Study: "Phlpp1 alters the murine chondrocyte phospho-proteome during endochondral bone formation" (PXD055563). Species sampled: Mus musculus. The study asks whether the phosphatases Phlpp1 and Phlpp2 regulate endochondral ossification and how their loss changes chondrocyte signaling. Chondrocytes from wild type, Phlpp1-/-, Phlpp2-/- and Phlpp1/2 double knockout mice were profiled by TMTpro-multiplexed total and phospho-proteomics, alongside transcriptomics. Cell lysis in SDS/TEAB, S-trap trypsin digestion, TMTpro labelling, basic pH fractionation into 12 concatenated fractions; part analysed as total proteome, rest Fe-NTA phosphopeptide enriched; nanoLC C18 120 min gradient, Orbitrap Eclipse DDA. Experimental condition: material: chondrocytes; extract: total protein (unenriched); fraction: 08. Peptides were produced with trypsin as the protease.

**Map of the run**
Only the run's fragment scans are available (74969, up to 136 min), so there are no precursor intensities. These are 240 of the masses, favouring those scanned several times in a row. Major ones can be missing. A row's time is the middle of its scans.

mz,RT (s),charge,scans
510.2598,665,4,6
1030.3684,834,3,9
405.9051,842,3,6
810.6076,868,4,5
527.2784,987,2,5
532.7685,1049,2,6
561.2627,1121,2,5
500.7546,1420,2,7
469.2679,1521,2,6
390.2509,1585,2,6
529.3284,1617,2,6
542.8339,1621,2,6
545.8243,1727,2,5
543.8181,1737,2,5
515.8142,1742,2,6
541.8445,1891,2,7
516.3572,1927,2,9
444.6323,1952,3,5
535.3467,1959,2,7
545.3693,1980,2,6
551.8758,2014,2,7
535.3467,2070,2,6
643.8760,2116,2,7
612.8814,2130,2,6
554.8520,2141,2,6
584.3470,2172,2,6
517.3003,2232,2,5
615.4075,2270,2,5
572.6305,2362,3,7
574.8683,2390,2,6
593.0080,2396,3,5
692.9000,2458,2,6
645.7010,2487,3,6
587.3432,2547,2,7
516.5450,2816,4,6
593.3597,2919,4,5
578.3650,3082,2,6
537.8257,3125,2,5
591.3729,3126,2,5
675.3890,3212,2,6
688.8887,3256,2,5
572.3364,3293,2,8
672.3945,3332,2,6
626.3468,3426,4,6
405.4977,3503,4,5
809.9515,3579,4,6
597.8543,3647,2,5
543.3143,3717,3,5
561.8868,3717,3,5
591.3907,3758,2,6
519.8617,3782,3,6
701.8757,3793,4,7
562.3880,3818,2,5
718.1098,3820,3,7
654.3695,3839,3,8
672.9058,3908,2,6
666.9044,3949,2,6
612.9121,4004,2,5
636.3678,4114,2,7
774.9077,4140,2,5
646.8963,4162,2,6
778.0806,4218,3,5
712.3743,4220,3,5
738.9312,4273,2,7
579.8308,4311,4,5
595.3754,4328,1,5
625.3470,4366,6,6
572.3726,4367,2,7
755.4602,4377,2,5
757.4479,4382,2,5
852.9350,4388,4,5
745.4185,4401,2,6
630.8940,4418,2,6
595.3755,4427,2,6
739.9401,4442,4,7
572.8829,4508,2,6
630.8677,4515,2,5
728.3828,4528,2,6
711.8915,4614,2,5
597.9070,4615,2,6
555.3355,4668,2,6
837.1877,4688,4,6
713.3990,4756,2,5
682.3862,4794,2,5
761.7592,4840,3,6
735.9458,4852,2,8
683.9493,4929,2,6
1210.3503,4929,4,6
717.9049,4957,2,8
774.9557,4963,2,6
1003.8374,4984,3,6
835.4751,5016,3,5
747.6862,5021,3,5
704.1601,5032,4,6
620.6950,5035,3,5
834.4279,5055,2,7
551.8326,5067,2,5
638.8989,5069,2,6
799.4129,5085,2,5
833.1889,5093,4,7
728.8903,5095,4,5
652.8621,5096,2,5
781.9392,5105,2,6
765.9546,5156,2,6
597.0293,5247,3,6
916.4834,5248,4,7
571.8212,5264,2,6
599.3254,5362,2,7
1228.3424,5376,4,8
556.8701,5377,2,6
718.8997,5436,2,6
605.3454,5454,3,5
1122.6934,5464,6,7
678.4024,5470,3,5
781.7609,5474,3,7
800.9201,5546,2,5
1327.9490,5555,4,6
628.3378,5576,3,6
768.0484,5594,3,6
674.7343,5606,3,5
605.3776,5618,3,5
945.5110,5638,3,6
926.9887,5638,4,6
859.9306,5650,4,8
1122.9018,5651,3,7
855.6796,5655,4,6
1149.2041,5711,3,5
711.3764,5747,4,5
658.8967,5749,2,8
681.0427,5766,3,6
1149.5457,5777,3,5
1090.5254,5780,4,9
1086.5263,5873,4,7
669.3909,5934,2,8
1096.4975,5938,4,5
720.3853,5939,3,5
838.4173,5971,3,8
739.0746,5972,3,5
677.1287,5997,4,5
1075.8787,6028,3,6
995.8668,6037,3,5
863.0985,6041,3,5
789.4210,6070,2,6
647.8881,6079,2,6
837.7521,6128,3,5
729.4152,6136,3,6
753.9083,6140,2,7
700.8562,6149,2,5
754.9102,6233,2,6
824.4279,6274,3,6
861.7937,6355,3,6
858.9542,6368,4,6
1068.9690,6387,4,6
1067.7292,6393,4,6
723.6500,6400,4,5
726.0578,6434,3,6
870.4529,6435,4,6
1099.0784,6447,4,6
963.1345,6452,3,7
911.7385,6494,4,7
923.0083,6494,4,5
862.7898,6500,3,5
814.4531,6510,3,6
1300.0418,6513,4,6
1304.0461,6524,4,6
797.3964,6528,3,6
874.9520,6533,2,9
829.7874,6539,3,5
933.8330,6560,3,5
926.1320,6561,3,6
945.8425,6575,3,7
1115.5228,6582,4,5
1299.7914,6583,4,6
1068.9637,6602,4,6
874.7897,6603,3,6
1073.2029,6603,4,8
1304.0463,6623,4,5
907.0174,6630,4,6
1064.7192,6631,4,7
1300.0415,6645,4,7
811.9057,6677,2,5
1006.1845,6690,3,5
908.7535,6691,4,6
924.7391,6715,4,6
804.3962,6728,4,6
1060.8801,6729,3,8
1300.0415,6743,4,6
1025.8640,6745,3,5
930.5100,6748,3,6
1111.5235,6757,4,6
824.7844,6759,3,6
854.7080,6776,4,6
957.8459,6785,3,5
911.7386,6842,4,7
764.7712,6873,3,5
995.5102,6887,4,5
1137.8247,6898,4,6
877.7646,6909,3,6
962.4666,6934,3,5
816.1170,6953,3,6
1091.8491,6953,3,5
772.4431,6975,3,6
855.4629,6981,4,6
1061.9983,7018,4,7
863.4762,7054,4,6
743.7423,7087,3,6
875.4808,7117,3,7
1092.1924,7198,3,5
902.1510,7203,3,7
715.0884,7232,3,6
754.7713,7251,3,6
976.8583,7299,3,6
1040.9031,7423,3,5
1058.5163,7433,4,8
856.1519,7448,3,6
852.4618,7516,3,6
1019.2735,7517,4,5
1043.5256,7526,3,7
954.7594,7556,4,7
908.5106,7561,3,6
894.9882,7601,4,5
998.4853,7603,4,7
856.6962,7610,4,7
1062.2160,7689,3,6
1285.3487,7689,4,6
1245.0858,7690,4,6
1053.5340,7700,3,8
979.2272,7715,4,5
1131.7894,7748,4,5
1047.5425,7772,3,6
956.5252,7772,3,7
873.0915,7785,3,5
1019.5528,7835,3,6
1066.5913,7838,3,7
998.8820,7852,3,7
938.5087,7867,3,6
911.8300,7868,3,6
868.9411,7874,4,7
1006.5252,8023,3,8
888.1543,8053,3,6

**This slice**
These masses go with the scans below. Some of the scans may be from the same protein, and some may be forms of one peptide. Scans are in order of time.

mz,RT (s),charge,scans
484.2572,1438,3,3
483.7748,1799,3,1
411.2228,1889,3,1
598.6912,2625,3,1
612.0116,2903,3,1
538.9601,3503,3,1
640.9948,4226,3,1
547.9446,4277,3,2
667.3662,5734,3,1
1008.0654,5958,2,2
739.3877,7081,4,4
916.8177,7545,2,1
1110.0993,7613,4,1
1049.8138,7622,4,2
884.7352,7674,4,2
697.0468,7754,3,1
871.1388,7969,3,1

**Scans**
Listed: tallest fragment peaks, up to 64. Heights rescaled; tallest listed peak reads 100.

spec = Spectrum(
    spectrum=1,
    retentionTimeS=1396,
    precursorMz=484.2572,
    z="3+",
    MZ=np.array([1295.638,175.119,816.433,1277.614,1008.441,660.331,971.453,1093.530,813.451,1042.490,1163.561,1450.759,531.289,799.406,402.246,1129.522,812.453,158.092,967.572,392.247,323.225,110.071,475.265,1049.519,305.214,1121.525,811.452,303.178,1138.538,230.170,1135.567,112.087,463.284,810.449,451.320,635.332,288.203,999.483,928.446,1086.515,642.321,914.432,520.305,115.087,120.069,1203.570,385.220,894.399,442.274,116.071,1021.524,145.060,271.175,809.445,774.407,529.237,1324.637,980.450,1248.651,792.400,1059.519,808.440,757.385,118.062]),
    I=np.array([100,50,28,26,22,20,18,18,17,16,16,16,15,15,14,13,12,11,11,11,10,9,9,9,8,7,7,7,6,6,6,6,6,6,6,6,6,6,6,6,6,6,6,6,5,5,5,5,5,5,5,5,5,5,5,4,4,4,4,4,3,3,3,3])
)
Putative peptide: (+304.21)-SAGDREENIR (0.99)
Ions assigned:
y1: 175.119
y6: 816.433
y5: 660.331
y8-NH3: 971.453
y9-NH3: 1042.490
b8: 1163.561
p: 1450.759
y4: 531.289
y6-NH3: 799.406
y3: 402.246
y1-NH3: 158.092
b1: 392.247
b7: 1049.519
tag ion: 305.214
a8: 1135.567
Imm-R-NH3: 112.087
b2: 463.284
b4: 635.332
y2: 288.203
y5-H2O: 642.321
y7-NH3: 914.432
b3: 520.305
y3-NH3: 385.220
a7: 1021.524
y2-NH3: 271.175
b5-NH3: 774.407
internal-REEN: 529.237
y9: 1059.519

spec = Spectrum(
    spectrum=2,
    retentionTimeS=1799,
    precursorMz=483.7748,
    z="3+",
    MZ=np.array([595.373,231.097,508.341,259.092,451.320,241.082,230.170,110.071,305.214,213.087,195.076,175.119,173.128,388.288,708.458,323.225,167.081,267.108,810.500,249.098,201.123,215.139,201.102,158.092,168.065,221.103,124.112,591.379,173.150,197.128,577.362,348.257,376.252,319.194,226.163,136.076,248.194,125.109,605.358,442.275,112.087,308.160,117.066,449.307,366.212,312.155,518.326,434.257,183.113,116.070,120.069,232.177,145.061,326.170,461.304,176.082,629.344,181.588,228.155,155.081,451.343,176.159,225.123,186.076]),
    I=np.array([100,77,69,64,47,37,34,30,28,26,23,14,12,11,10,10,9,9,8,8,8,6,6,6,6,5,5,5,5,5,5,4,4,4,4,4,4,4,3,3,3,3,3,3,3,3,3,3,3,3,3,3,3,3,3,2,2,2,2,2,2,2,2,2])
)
Putative peptide: no reliable match

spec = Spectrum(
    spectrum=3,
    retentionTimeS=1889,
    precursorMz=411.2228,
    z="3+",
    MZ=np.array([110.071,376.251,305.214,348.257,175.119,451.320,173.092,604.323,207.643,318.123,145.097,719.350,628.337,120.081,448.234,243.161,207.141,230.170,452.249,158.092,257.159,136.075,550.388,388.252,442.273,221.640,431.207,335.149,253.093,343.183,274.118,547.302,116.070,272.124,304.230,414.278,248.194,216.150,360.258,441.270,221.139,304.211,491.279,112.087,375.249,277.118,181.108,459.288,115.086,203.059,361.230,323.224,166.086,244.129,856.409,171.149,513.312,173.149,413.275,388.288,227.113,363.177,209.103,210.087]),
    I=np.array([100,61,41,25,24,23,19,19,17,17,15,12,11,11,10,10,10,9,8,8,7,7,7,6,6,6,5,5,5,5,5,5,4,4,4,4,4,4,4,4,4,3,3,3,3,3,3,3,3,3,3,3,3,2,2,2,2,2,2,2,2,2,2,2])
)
Putative peptide: (+304.21)-AHDGVLC(+57.02)R (0.99)
Ions assigned:
Imm-H: 110.071
b1: 376.251
tag ion: 305.214
a1: 348.257
y1: 175.119
y5: 604.323
y2-NH3: 318.123
y6: 719.350
b3: 628.337
y3: 448.234
y1-NH3: 158.092
b2++: 257.159
y3-NH3: 431.207
y2: 335.149
internal-HD: 253.093
b4++: 343.183
y4: 547.302
internal-DGV: 272.124
Imm-R-NH3: 112.087
y7: 856.409
b2: 513.312

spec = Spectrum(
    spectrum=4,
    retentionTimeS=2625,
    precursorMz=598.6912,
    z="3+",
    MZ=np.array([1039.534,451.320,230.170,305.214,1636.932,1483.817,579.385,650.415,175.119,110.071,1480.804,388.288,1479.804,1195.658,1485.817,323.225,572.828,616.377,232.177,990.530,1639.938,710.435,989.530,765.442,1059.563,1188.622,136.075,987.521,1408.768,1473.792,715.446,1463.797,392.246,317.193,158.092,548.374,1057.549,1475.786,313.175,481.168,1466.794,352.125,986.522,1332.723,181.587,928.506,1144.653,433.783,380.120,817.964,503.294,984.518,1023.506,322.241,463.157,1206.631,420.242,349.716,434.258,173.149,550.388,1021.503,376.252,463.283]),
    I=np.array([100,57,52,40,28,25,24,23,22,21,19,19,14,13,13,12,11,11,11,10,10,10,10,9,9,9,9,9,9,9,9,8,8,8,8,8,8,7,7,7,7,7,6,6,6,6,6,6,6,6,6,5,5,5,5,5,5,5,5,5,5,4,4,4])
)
Putative peptide: (+304.21)-K(+304.21)EYDAQK(+304.21) (0.99)
Ions assigned:
y6-H2O: 1039.534
y1: 451.320
tag ion: 305.214
y3: 650.415
b4++: 572.828
y4: 765.442
Imm-Y: 136.075
y6: 1057.549
y5: 928.506
b4: 1144.653
b2++: 433.783

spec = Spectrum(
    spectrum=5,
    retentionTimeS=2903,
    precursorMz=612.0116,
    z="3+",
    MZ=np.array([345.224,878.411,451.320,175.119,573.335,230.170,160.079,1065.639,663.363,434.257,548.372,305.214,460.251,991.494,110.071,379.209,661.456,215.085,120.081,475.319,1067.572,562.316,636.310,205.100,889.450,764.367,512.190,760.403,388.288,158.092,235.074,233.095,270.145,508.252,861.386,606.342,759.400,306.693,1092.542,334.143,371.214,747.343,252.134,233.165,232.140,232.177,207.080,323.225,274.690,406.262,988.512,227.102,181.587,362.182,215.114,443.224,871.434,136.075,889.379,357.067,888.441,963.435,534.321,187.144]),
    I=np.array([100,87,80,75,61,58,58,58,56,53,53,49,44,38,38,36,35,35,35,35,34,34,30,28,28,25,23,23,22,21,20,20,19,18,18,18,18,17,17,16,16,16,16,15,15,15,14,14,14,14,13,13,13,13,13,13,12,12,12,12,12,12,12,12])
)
Putative peptide: (+304.21)-ATEGPEAAGPTPK(+304.21) (0.98)
Ions assigned:
y1: 451.320
b4: 663.363
y2: 548.372
tag ion: 305.214
b6: 889.450
b3: 606.342
y2++: 274.690

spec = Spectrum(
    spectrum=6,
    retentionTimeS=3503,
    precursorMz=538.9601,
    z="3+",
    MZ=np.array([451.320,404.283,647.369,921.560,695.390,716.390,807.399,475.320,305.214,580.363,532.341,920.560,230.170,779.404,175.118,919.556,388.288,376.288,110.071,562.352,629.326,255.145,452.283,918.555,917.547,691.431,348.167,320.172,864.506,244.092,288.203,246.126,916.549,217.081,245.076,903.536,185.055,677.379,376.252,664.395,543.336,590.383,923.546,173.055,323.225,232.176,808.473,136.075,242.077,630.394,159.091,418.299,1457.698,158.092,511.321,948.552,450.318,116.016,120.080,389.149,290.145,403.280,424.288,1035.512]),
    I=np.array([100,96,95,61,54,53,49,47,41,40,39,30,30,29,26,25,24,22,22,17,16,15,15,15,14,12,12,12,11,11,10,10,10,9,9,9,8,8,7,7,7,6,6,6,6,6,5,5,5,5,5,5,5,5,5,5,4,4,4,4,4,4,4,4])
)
Putative peptide: (+304.21)-VAGDC(+57.02)LDEK(+304.21) (0.99)
Ions assigned:
y1: 451.320
b1: 404.283
b4: 647.369
y3: 695.390
b5: 807.399
b2: 475.320
tag ion: 305.214
y2: 580.363
b3: 532.341
a5: 779.404
a1: 376.288
y2-H2O: 562.352
internal-AGD: 244.092
internal-DE-CO: 217.081
internal-DE: 245.076
y3-H2O: 677.379
internal-GD: 173.055
y4: 808.473
internal-DC(+57.02)L: 389.149
b7: 1035.512

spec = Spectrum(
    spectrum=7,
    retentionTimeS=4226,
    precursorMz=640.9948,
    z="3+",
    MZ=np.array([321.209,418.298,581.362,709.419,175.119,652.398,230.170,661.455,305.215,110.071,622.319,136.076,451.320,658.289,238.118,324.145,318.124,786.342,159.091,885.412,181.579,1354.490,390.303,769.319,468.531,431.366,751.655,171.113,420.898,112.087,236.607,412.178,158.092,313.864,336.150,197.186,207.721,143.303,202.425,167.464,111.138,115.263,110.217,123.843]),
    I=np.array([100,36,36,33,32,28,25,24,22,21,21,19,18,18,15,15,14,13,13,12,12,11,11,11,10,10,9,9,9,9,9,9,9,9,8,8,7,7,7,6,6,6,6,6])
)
Putative peptide: (+304.21)-LYAGPTEVQWHC(+57.02)R (0.99)
Ions assigned:
b1: 418.298
b2: 581.362
b4: 709.419
y1: 175.119
b3: 652.398
tag ion: 305.215
Imm-H: 110.071
Imm-Y: 136.076
y4: 658.289
internal-WH: 324.145
y2-NH3: 318.124
y5: 786.342
Imm-W: 159.091
y6: 885.412
a1: 390.303
y5-NH3: 769.319
Imm-R-NH3: 112.087
y3++: 236.607
y1-NH3: 158.092

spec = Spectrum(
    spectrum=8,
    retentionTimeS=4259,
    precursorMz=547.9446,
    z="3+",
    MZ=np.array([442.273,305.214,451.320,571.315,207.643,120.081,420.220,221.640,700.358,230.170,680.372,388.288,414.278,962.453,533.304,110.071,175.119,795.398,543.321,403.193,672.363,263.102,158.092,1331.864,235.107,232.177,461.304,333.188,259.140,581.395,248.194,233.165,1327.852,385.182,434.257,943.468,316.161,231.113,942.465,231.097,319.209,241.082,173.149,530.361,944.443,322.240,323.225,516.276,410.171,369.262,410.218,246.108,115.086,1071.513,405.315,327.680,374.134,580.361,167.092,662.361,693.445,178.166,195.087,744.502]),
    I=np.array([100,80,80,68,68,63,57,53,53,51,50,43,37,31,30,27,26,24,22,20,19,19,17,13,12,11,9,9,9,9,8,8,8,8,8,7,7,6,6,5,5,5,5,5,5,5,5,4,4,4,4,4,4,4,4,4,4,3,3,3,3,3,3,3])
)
Putative peptide: (+304.21)-HEEFDFISGTR (0.99)
Ions assigned:
b1: 442.273
tag ion: 305.214
b2: 571.315
Imm-F: 120.081
y4: 420.220
b1++: 221.640
b3: 700.358
y6: 680.372
a1: 414.278
b5: 962.453
y5: 533.304
Imm-H: 110.071
y1: 175.119
y7: 795.398
a2: 543.321
y4-NH3: 403.193
a3: 672.363
internal-FD: 263.102
y1-NH3: 158.092
internal-FD-CO: 235.107
y3: 333.188
y2-NH3: 259.140
y3-NH3: 316.161
y8: 942.465
b5-H2O: 944.443
y5-NH3: 516.276
internal-FDF: 410.171
internal-SGT: 246.108
y9: 1071.513
y6-H2O: 662.361

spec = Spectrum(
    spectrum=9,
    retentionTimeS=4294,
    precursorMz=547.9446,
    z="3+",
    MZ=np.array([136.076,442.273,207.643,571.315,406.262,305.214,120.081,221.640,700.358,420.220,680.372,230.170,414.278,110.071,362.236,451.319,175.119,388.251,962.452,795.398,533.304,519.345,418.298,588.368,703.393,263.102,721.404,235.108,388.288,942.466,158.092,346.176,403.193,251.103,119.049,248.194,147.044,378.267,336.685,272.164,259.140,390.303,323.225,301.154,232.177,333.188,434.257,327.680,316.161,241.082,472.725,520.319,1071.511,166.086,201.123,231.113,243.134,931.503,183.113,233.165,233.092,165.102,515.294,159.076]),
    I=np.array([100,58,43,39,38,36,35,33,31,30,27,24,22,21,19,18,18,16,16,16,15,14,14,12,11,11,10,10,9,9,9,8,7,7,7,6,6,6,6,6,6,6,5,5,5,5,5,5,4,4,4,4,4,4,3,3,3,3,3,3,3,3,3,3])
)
Same precursor as scan 8. Recurring here: that scan's y1, y3, y4, y5, y6, y7, y8 and y9.
Putative peptide: (+304.21)-HEEFDFISGTR (0.99)
Ions assigned:
b1: 442.273
b2: 571.315
tag ion: 305.214
Imm-F: 120.081
b1++: 221.640
b3: 700.358
y4: 420.220
y6: 680.372
a1: 414.278
Imm-H: 110.071
y1: 175.119
b5: 962.452
y7: 795.398
y5: 533.304
internal-FD: 263.102
internal-FD-CO: 235.108
y8: 942.466
y1-NH3: 158.092
y4-NH3: 403.193
y2-NH3: 259.140
y3: 333.188
y3-NH3: 316.161
b5-H2O++: 472.725
y9: 1071.511
internal-IS: 201.123
internal-IS-H2O: 183.113
y5-H2O: 515.294
internal-GT: 159.076

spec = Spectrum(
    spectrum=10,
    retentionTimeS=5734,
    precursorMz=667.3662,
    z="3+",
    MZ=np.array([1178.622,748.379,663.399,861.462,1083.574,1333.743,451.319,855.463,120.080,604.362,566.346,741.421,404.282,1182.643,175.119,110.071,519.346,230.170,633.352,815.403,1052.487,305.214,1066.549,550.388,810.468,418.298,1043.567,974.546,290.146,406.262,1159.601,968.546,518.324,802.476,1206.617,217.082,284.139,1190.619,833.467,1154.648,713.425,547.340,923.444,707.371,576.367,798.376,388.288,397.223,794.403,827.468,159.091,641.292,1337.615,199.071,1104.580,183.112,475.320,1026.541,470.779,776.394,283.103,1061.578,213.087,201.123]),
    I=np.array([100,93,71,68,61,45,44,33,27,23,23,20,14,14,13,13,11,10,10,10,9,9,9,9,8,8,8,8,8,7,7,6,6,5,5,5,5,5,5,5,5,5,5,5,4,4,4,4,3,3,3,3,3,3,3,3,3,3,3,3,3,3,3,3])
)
Putative peptide: (+304.21)-VNDDLISEFPDK(+304.21) (0.99)
Ions assigned:
b4: 748.379
y3: 663.399
b5: 861.462
y1: 451.319
Imm-F: 120.080
y2: 566.346
b1: 404.282
b3: 633.352
tag ion: 305.214
y4: 810.468
b7-H2O: 1043.567
b6: 974.546
b2: 518.324
internal-SE: 217.082
b8: 1190.619
a5: 833.467
y4-NH3++: 397.223
internal-SE-H2O: 199.071
internal-IS-H2O: 183.112
y6: 1026.541
b7: 1061.578
internal-PD: 213.087
internal-IS: 201.123

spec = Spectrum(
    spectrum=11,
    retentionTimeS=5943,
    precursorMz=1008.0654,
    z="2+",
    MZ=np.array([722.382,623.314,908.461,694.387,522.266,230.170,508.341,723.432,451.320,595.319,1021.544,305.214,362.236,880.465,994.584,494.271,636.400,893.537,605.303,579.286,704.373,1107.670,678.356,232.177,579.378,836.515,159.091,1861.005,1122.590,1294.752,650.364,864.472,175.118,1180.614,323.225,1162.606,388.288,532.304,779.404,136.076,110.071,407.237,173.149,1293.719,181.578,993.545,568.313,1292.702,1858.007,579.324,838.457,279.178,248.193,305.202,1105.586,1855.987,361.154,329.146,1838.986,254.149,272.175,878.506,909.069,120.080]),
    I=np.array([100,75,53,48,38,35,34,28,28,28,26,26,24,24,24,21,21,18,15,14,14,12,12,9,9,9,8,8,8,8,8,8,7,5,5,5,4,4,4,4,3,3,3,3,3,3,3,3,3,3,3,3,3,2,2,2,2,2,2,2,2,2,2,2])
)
Putative peptide: (+304.21)-GC(+57.02)TVWLTGLSGAGK(+304.21) (0.99)
Ions assigned:
b4: 722.382
b3: 623.314
b5: 908.461
a4: 694.387
b2: 522.266
y2: 508.341
y5: 723.432
y1: 451.320
a3: 595.319
b6: 1021.544
tag ion: 305.214
b1: 362.236
a5: 880.465
y8: 994.584
a2: 494.271
y4: 636.400
y7: 893.537
b3-H2O: 605.303
b4-H2O: 704.373
y9: 1107.670
y3: 579.378
y6: 836.515
Imm-W: 159.091
b7: 1122.590
a6: 993.545
b9: 1292.702
internal-C(+57.02)TV: 361.154

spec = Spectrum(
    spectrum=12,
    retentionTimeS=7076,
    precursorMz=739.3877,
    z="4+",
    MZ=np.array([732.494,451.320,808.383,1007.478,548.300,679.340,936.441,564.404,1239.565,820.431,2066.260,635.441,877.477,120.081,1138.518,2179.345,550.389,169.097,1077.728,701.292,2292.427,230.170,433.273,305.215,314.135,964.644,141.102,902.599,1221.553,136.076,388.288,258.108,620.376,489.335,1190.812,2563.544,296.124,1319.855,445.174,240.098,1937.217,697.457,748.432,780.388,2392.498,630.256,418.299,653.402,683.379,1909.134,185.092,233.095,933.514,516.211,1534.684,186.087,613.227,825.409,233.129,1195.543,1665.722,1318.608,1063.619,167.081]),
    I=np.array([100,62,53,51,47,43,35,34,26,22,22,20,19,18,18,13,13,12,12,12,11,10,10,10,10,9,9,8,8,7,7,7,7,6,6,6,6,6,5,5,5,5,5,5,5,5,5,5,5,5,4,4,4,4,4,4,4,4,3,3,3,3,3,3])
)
Putative peptide: (+304.21)-QDMEQAMTPSEMANALGLPALK(+304.21) (0.99)
Ions assigned:
y4: 732.494
y1: 451.320
b4: 808.383
b6: 1007.478
b2: 548.300
b3: 679.340
b5: 936.441
y2: 564.404
b8: 1239.565
y3: 635.441
b7: 1138.518
internal-PA: 169.097
b1: 433.273
tag ion: 305.215
internal-PSE: 314.135
internal-PA-CO: 141.102
y6: 902.599
b8-H2O: 1221.553
internal-EQ: 258.108
internal-PSE-H2O: 296.124
internal-PSEM: 445.174
internal-EQ-H2O: 240.098
a4: 780.388
internal-PSEMAN: 630.256
internal-PS: 185.092
internal-MT: 233.095
internal-PSEMA: 516.211
b11-H2O: 1534.684
internal-AN: 186.087
b12-H2O: 1665.722
b9-H2O: 1318.608
internal-PS-H2O: 167.081

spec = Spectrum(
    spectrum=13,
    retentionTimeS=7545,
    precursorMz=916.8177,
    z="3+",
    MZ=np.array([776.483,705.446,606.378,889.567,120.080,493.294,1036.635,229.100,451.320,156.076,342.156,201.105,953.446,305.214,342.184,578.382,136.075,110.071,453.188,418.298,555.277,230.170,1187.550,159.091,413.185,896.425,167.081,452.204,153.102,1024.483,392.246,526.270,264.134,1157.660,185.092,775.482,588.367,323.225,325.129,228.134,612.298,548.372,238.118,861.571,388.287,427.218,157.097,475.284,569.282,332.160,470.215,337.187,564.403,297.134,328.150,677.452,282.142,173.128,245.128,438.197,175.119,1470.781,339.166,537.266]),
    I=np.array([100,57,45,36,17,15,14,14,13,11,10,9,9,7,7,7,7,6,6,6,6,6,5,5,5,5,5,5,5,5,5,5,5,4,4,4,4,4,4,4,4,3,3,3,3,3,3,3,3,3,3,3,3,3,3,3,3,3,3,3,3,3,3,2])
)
Putative peptide: (+304.21)-STIVAIFPSPMLYAGPTEVQWH (0.99)
Ions assigned:
b5: 776.483
b4: 705.446
b3: 606.378
b6: 889.567
Imm-F: 120.080
b2: 493.294
b7: 1036.635
internal-PM: 229.100
y1: 156.076
y2: 342.156
internal-PM-CO: 201.105
y8: 953.446
tag ion: 305.214
internal-PML: 342.184
a3: 578.382
Imm-Y: 136.075
Imm-H: 110.071
y3-NH3: 453.188
internal-PTEVQ: 555.277
y10: 1187.550
Imm-W: 159.091
internal-PSPM: 413.185
y7: 896.425
internal-PS-H2O: 167.081
y3-H2O: 452.204
y9: 1024.483
b1: 392.246
internal-PSPML: 526.270
internal-PS: 185.092
b3-H2O: 588.367
internal-VQ: 228.134
a6: 861.571
internal-PTEV: 427.218
internal-PS-CO: 157.097
b2-H2O: 475.284
y4: 569.282
internal-FPS: 332.160
y3: 470.215
internal-PTE: 328.150
a4: 677.452
internal-FP: 245.128

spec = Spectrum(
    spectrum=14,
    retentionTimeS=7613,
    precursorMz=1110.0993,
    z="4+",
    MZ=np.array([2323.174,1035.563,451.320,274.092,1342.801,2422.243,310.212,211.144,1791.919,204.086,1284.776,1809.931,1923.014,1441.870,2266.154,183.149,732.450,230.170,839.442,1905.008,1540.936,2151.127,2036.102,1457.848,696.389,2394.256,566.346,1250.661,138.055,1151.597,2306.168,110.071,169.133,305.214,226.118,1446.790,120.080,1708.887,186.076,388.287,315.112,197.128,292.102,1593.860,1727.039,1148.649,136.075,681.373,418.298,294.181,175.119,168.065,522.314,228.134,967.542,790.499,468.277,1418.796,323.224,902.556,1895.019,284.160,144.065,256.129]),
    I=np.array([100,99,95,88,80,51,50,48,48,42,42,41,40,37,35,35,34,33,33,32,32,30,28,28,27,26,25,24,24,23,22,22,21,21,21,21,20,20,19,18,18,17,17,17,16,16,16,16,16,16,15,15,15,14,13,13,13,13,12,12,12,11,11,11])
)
Putative peptide: EK(+304.21)EYLQTLHFDTLLDDGVINMSIPIVLPVSADDK(+304.21) (0.99)
Ions assigned:
b17: 2323.174
y7: 1035.563
y1: 451.320
y10-H2O: 1342.801
b18: 2422.243
internal-PIV: 310.212
internal-IP: 211.144
b12-H2O: 1791.919
b12: 1809.931
b13: 1923.014
b16: 2266.154
internal-IP-CO: 183.149
y5: 839.442
b13-H2O: 1905.008
b15: 2151.127
b14: 2036.102
y11: 1457.848
a18: 2394.256
y2: 566.346
b17-NH3: 2306.168
Imm-H: 110.071
internal-PV-CO: 169.133
tag ion: 305.214
b9: 1446.790
Imm-F: 120.080
b11: 1708.887
internal-PV: 197.128
b10: 1593.860
y8: 1148.649
Imm-Y: 136.075
y3: 681.373
internal-IN: 228.134
b5: 967.542
a9: 1418.796
a13: 1895.019
internal-PVS: 284.160

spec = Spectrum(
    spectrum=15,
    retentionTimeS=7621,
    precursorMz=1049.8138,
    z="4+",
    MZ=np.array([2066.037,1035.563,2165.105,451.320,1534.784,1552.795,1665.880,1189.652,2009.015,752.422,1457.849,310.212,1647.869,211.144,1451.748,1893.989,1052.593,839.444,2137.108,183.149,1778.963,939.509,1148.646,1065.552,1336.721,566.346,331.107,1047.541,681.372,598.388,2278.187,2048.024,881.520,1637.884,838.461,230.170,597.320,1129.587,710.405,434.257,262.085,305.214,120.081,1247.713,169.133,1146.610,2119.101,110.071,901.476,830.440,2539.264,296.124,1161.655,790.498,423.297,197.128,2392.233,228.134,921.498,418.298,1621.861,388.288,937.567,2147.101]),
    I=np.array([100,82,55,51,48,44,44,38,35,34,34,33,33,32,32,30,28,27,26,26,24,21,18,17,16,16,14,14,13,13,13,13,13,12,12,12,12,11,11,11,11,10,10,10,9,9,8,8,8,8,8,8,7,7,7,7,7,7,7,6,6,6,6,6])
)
Compared with scan 14, this peptide measures about 241.14 Da lighter. The peaks in common include that scan's y1, y2, y3, y5, y7, y8 and y11.
Putative peptide: (+304.21)-EYLQTLHFDTLLDDGVINM(+15.99)SIPIVLPVSADDK(+304.21) (0.99)
Ions assigned:
b15: 2066.037
y7: 1035.563
b16: 2165.105
y1: 451.320
b10-H2O: 1534.784
b10: 1552.795
b11: 1665.880
b7: 1189.652
b14: 2009.015
y11: 1457.849
internal-PIV: 310.212
b11-H2O: 1647.869
internal-IP: 211.144
b9: 1451.748
b13: 1893.989
b6: 1052.593
y5: 839.444
a16: 2137.108
internal-IP-CO: 183.149
b12: 1778.963
b5: 939.509
y8: 1148.646
b8: 1336.721
y2: 566.346
y3: 681.372
b17: 2278.187
b15-H2O: 2048.024
a11: 1637.884
b4: 838.461
b2: 597.320
b3: 710.405
b1: 434.257
internal-NM(+15.99): 262.085
tag ion: 305.214
Imm-F: 120.081
y9: 1247.713
internal-PV-CO: 169.133
Imm-H: 110.071
b19: 2539.264
a7: 1161.655
internal-IPIV: 423.297
internal-PV: 197.128
b18: 2392.233
internal-IN: 228.134
b5-H2O: 921.498
b16-H2O: 2147.101

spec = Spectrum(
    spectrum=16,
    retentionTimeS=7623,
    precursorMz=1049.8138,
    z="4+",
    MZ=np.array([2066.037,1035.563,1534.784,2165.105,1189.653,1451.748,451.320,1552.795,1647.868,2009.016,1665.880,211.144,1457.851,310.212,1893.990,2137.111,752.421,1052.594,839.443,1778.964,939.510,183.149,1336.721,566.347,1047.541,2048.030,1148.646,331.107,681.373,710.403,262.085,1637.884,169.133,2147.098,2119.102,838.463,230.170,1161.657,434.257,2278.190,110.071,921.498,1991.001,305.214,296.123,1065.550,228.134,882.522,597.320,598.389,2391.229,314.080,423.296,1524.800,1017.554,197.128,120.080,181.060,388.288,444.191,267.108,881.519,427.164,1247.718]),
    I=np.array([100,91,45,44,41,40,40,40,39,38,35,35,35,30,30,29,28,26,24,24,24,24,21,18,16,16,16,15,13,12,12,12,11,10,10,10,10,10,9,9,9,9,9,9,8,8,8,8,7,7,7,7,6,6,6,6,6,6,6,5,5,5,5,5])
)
The same precursor as scan 15 and at about the same time. Recurring here: that scan's y1, y2, y3, y5, y7, y8, y9 and y11.
Putative peptide: (+304.21)-EYLQTLHFDTLLDDGVINM(+15.99)SIPIVLPVSADDK(+304.21) (0.99)
Ions assigned:
b15: 2066.037
y7: 1035.563
b10-H2O: 1534.784
b16: 2165.105
b7: 1189.653
b9: 1451.748
y1: 451.320
b10: 1552.795
b11-H2O: 1647.868
b14: 2009.016
b11: 1665.880
internal-IP: 211.144
y11: 1457.851
internal-PIV: 310.212
b13: 1893.990
a16: 2137.111
b6: 1052.594
y5: 839.443
b12: 1778.964
b5: 939.510
internal-IP-CO: 183.149
b8: 1336.721
y2: 566.347
b15-H2O: 2048.030
y8: 1148.646
y3: 681.373
b3: 710.403
internal-NM(+15.99): 262.085
a11: 1637.884
internal-PV-CO: 169.133
b16-H2O: 2147.098
b4: 838.463
a7: 1161.657
b1: 434.257
b17: 2278.190
Imm-H: 110.071
b5-H2O: 921.498
b14-H2O: 1991.001
tag ion: 305.214
internal-IN: 228.134
b2: 597.320
internal-IPIV: 423.296
b24++: 1524.800
y7-H2O: 1017.554
internal-PV: 197.128
Imm-F: 120.080
y9: 1247.718

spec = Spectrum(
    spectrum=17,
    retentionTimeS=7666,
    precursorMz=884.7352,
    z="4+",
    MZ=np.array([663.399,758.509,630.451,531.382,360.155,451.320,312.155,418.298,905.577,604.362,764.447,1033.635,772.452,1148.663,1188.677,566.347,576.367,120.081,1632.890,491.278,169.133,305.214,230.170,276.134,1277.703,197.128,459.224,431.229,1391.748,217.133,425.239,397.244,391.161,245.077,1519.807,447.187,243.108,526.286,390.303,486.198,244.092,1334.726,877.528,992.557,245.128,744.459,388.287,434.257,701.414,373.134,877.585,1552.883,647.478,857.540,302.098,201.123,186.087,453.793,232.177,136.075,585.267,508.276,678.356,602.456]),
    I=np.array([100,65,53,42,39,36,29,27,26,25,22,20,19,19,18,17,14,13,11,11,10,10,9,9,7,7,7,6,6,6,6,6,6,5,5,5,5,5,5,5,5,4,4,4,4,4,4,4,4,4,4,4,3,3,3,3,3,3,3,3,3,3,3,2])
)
Putative peptide: (+304.21)-LLVQFQDEGGQLLGSPFDVPVDITPDK(+304.21) (0.99)
Ions assigned:
y3: 663.399
b4: 758.509
b3: 630.451
b2: 531.382
internal-PFD: 360.155
y1: 451.320
internal-DVP: 312.155
b1: 418.298
b5: 905.577
y4: 764.447
b6: 1033.635
b7: 1148.663
y8: 1188.677
y2: 566.347
Imm-F: 120.081
b12: 1632.890
internal-VP-CO: 169.133
tag ion: 305.214
internal-QF: 276.134
b8: 1277.703
internal-VP: 197.128
internal-PFDV: 459.224
b10: 1391.748
internal-PF-CO: 217.133
internal-PVDI: 425.239
internal-FQD: 391.161
internal-DE: 245.077
b11: 1519.807
internal-SPFD: 447.187
internal-GGQ: 243.108
internal-PVDIT: 526.286
a1: 390.303
internal-QD: 244.092
b9: 1334.726
y5: 877.528
y6: 992.557
internal-PF: 245.128
internal-QDE: 373.134
a5: 877.585
internal-DEG: 302.098
internal-GQ: 186.087
a3: 602.456

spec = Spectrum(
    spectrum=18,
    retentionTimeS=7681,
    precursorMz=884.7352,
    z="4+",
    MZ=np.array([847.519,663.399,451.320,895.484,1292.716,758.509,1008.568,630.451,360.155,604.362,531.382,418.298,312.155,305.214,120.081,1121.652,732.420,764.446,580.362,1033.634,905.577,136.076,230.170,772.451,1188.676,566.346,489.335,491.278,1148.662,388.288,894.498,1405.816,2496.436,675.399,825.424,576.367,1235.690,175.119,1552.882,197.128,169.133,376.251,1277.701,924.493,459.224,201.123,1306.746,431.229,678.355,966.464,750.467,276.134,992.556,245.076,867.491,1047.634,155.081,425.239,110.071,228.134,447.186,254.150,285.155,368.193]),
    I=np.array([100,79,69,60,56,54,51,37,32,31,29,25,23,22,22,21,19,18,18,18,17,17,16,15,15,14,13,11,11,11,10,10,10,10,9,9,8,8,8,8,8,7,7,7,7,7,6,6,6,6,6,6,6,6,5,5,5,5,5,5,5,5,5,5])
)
Same precursor as scan 17 and at about the same time. Shared peaks include scan 17's b7, b8, y1, y2, y3, y4, y6 and y8.
Putative peptide: (+304.21)-LLVQFQDEGGQLLGSPFDVPVDITPDK(+304.21) (0.99)
Ions assigned:
y3: 663.399
y1: 451.320
b4: 758.509
b3: 630.451
internal-PFD: 360.155
b2: 531.382
b1: 418.298
internal-DVP: 312.155
tag ion: 305.214
Imm-F: 120.081
y4: 764.446
b6: 1033.634
b5: 905.577
y8: 1188.676
y2: 566.346
b7: 1148.662
b8: 1277.701
internal-PFDV: 459.224
y6: 992.556
internal-PVDI: 425.239
internal-SPFD: 447.186

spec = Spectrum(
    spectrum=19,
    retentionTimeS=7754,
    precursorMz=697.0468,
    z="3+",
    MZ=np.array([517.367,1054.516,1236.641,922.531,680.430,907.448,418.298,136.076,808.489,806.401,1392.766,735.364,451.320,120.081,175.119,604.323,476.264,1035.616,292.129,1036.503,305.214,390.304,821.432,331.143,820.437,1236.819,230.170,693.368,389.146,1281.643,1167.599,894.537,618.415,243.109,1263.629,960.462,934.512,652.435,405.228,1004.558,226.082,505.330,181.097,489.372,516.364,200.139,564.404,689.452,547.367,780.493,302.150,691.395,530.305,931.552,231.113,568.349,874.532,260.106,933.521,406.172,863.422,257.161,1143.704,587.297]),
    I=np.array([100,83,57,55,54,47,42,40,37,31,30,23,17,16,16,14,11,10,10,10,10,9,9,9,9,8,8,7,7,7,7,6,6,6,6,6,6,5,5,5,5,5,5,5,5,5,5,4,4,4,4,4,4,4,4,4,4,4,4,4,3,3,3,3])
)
Putative peptide: (+304.21)-LVYQNIFTAMQAMVR (0.99)
Ions assigned:
b2: 517.367
y9: 1054.516
b5: 922.531
b3: 680.430
y8: 907.448
b1: 418.298
Imm-Y: 136.076
b4: 808.489
y7: 806.401
y6: 735.364
Imm-F: 120.081
y1: 175.119
y5: 604.323
y4: 476.264
b6: 1035.616
internal-YQ: 292.129
y9-H2O: 1036.503
tag ion: 305.214
a1: 390.304
internal-AMQ: 331.143
y11: 1281.643
y10: 1167.599
a5: 894.537
internal-QN: 243.109
y11-H2O: 1263.629
a3: 652.435
y3: 405.228
a2: 489.372
a4: 780.493
internal-MQ: 260.106
internal-YQN: 406.172
y2-NH3: 257.161
y5-NH3: 587.297

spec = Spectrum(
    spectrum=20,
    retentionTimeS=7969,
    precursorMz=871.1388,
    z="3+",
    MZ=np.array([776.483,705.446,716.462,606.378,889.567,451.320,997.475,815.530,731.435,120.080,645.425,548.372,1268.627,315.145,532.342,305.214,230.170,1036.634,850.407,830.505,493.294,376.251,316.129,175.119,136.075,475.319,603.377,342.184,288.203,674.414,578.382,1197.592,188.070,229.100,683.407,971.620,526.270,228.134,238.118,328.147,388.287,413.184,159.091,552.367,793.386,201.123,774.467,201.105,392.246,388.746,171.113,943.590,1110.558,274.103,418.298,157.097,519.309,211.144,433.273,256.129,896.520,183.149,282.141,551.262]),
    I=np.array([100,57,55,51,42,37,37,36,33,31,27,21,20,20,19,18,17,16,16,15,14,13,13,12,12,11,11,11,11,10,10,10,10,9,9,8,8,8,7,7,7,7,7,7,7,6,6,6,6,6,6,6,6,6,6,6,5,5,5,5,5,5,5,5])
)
Against scan 13, the neutral mass is about 137.04 Da lighter. The peaks in common include scan 13's b1, b2, b3, b4, b5, b6 and b7.
Putative peptide: (+304.21)-STIVAIFPSPMLYAGPTEVQW (0.80)
Ions assigned:
b5: 776.483
b4: 705.446
b3: 606.378
b6: 889.567
Imm-F: 120.080
y2-H2O: 315.145
tag ion: 305.214
b7: 1036.634
b2: 493.294
y2-NH3: 316.129
Imm-Y: 136.075
internal-PML: 342.184
a3: 578.382
internal-PSPML: 526.270
internal-GPT-H2O: 238.118
internal-PSPM: 413.184
Imm-W: 159.091
b1: 392.246
internal-GPT: 256.129

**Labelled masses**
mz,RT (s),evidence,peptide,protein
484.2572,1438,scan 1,(+304.21)-SAGDREENIR,Papss2
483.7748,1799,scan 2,unknown,-
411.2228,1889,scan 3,(+304.21)-AHDGVLC(+57.02)R,Nle1
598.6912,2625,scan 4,(+304.21)-K(+304.21)EYDAQK(+304.21),Lrrc59
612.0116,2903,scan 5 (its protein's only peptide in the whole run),(+304.21)-ATEGPEAAGPTPK(+304.21),Ehbp1l1 (rests on one peptide)
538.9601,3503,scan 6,(+304.21)-VAGDC(+57.02)LDEK(+304.21),Lrrc59
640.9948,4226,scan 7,(+304.21)-LYAGPTEVQWHC(+57.02)R,Papss2
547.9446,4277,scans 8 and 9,(+304.21)-HEEFDFISGTR,Papss2
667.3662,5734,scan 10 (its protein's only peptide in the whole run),(+304.21)-VNDDLISEFPDK(+304.21),Dlg1 (rests on one peptide)
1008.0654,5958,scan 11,(+304.21)-GC(+57.02)TVWLTGLSGAGK(+304.21),Papss2 (or a close relative)
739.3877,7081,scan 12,(+304.21)-QDMEQAMTPSEMANALGLPALK(+304.21),Arl1
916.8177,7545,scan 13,(+304.21)-STIVAIFPSPMLYAGPTEVQWH,Papss2
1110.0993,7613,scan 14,EK(+304.21)EYLQTLHFDTLLDDGVINMSIPIVLPVSADDK(+304.21),a variant or close relative of Papss2
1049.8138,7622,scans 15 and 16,(+304.21)-EYLQTLHFDTLLDDGVINM(+15.99)SIPIVLPVSADDK(+304.21),a variant or close relative of Papss2
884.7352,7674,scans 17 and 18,(+304.21)-LLVQFQDEGGQLLGSPFDVPVDITPDK(+304.21),Nle1
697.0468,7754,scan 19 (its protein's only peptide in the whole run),(+304.21)-LVYQNIFTAMQAMVR,Gna11 (rests on one peptide)
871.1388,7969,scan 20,(+304.21)-STIVAIFPSPMLYAGPTEVQW (uncertain),"Papss2, if the peptide is right"

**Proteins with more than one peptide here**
- Scans 1, 7, 8, 9, 11, 13, 14, 15 and 16: 7 peptides of Bifunctional 3'-phosphoadenosine 5'-phosphosulfate synthase 2 (Papss2, O88428) or of its close relatives. Scan 20 may belong here too.
- Scans 3, 17 and 18: 2 peptides of Notchless protein homolog 1 (Nle1, Q8VEJ4). These scans cover residues 17-43 and 274-281 of its 485 residues.
- Scans 4 and 6: 2 peptides of Leucine-rich repeat-containing protein 59 (Lrrc59, Q922Q8). These scans cover residues 127-135 and 201-207 of its 307 residues.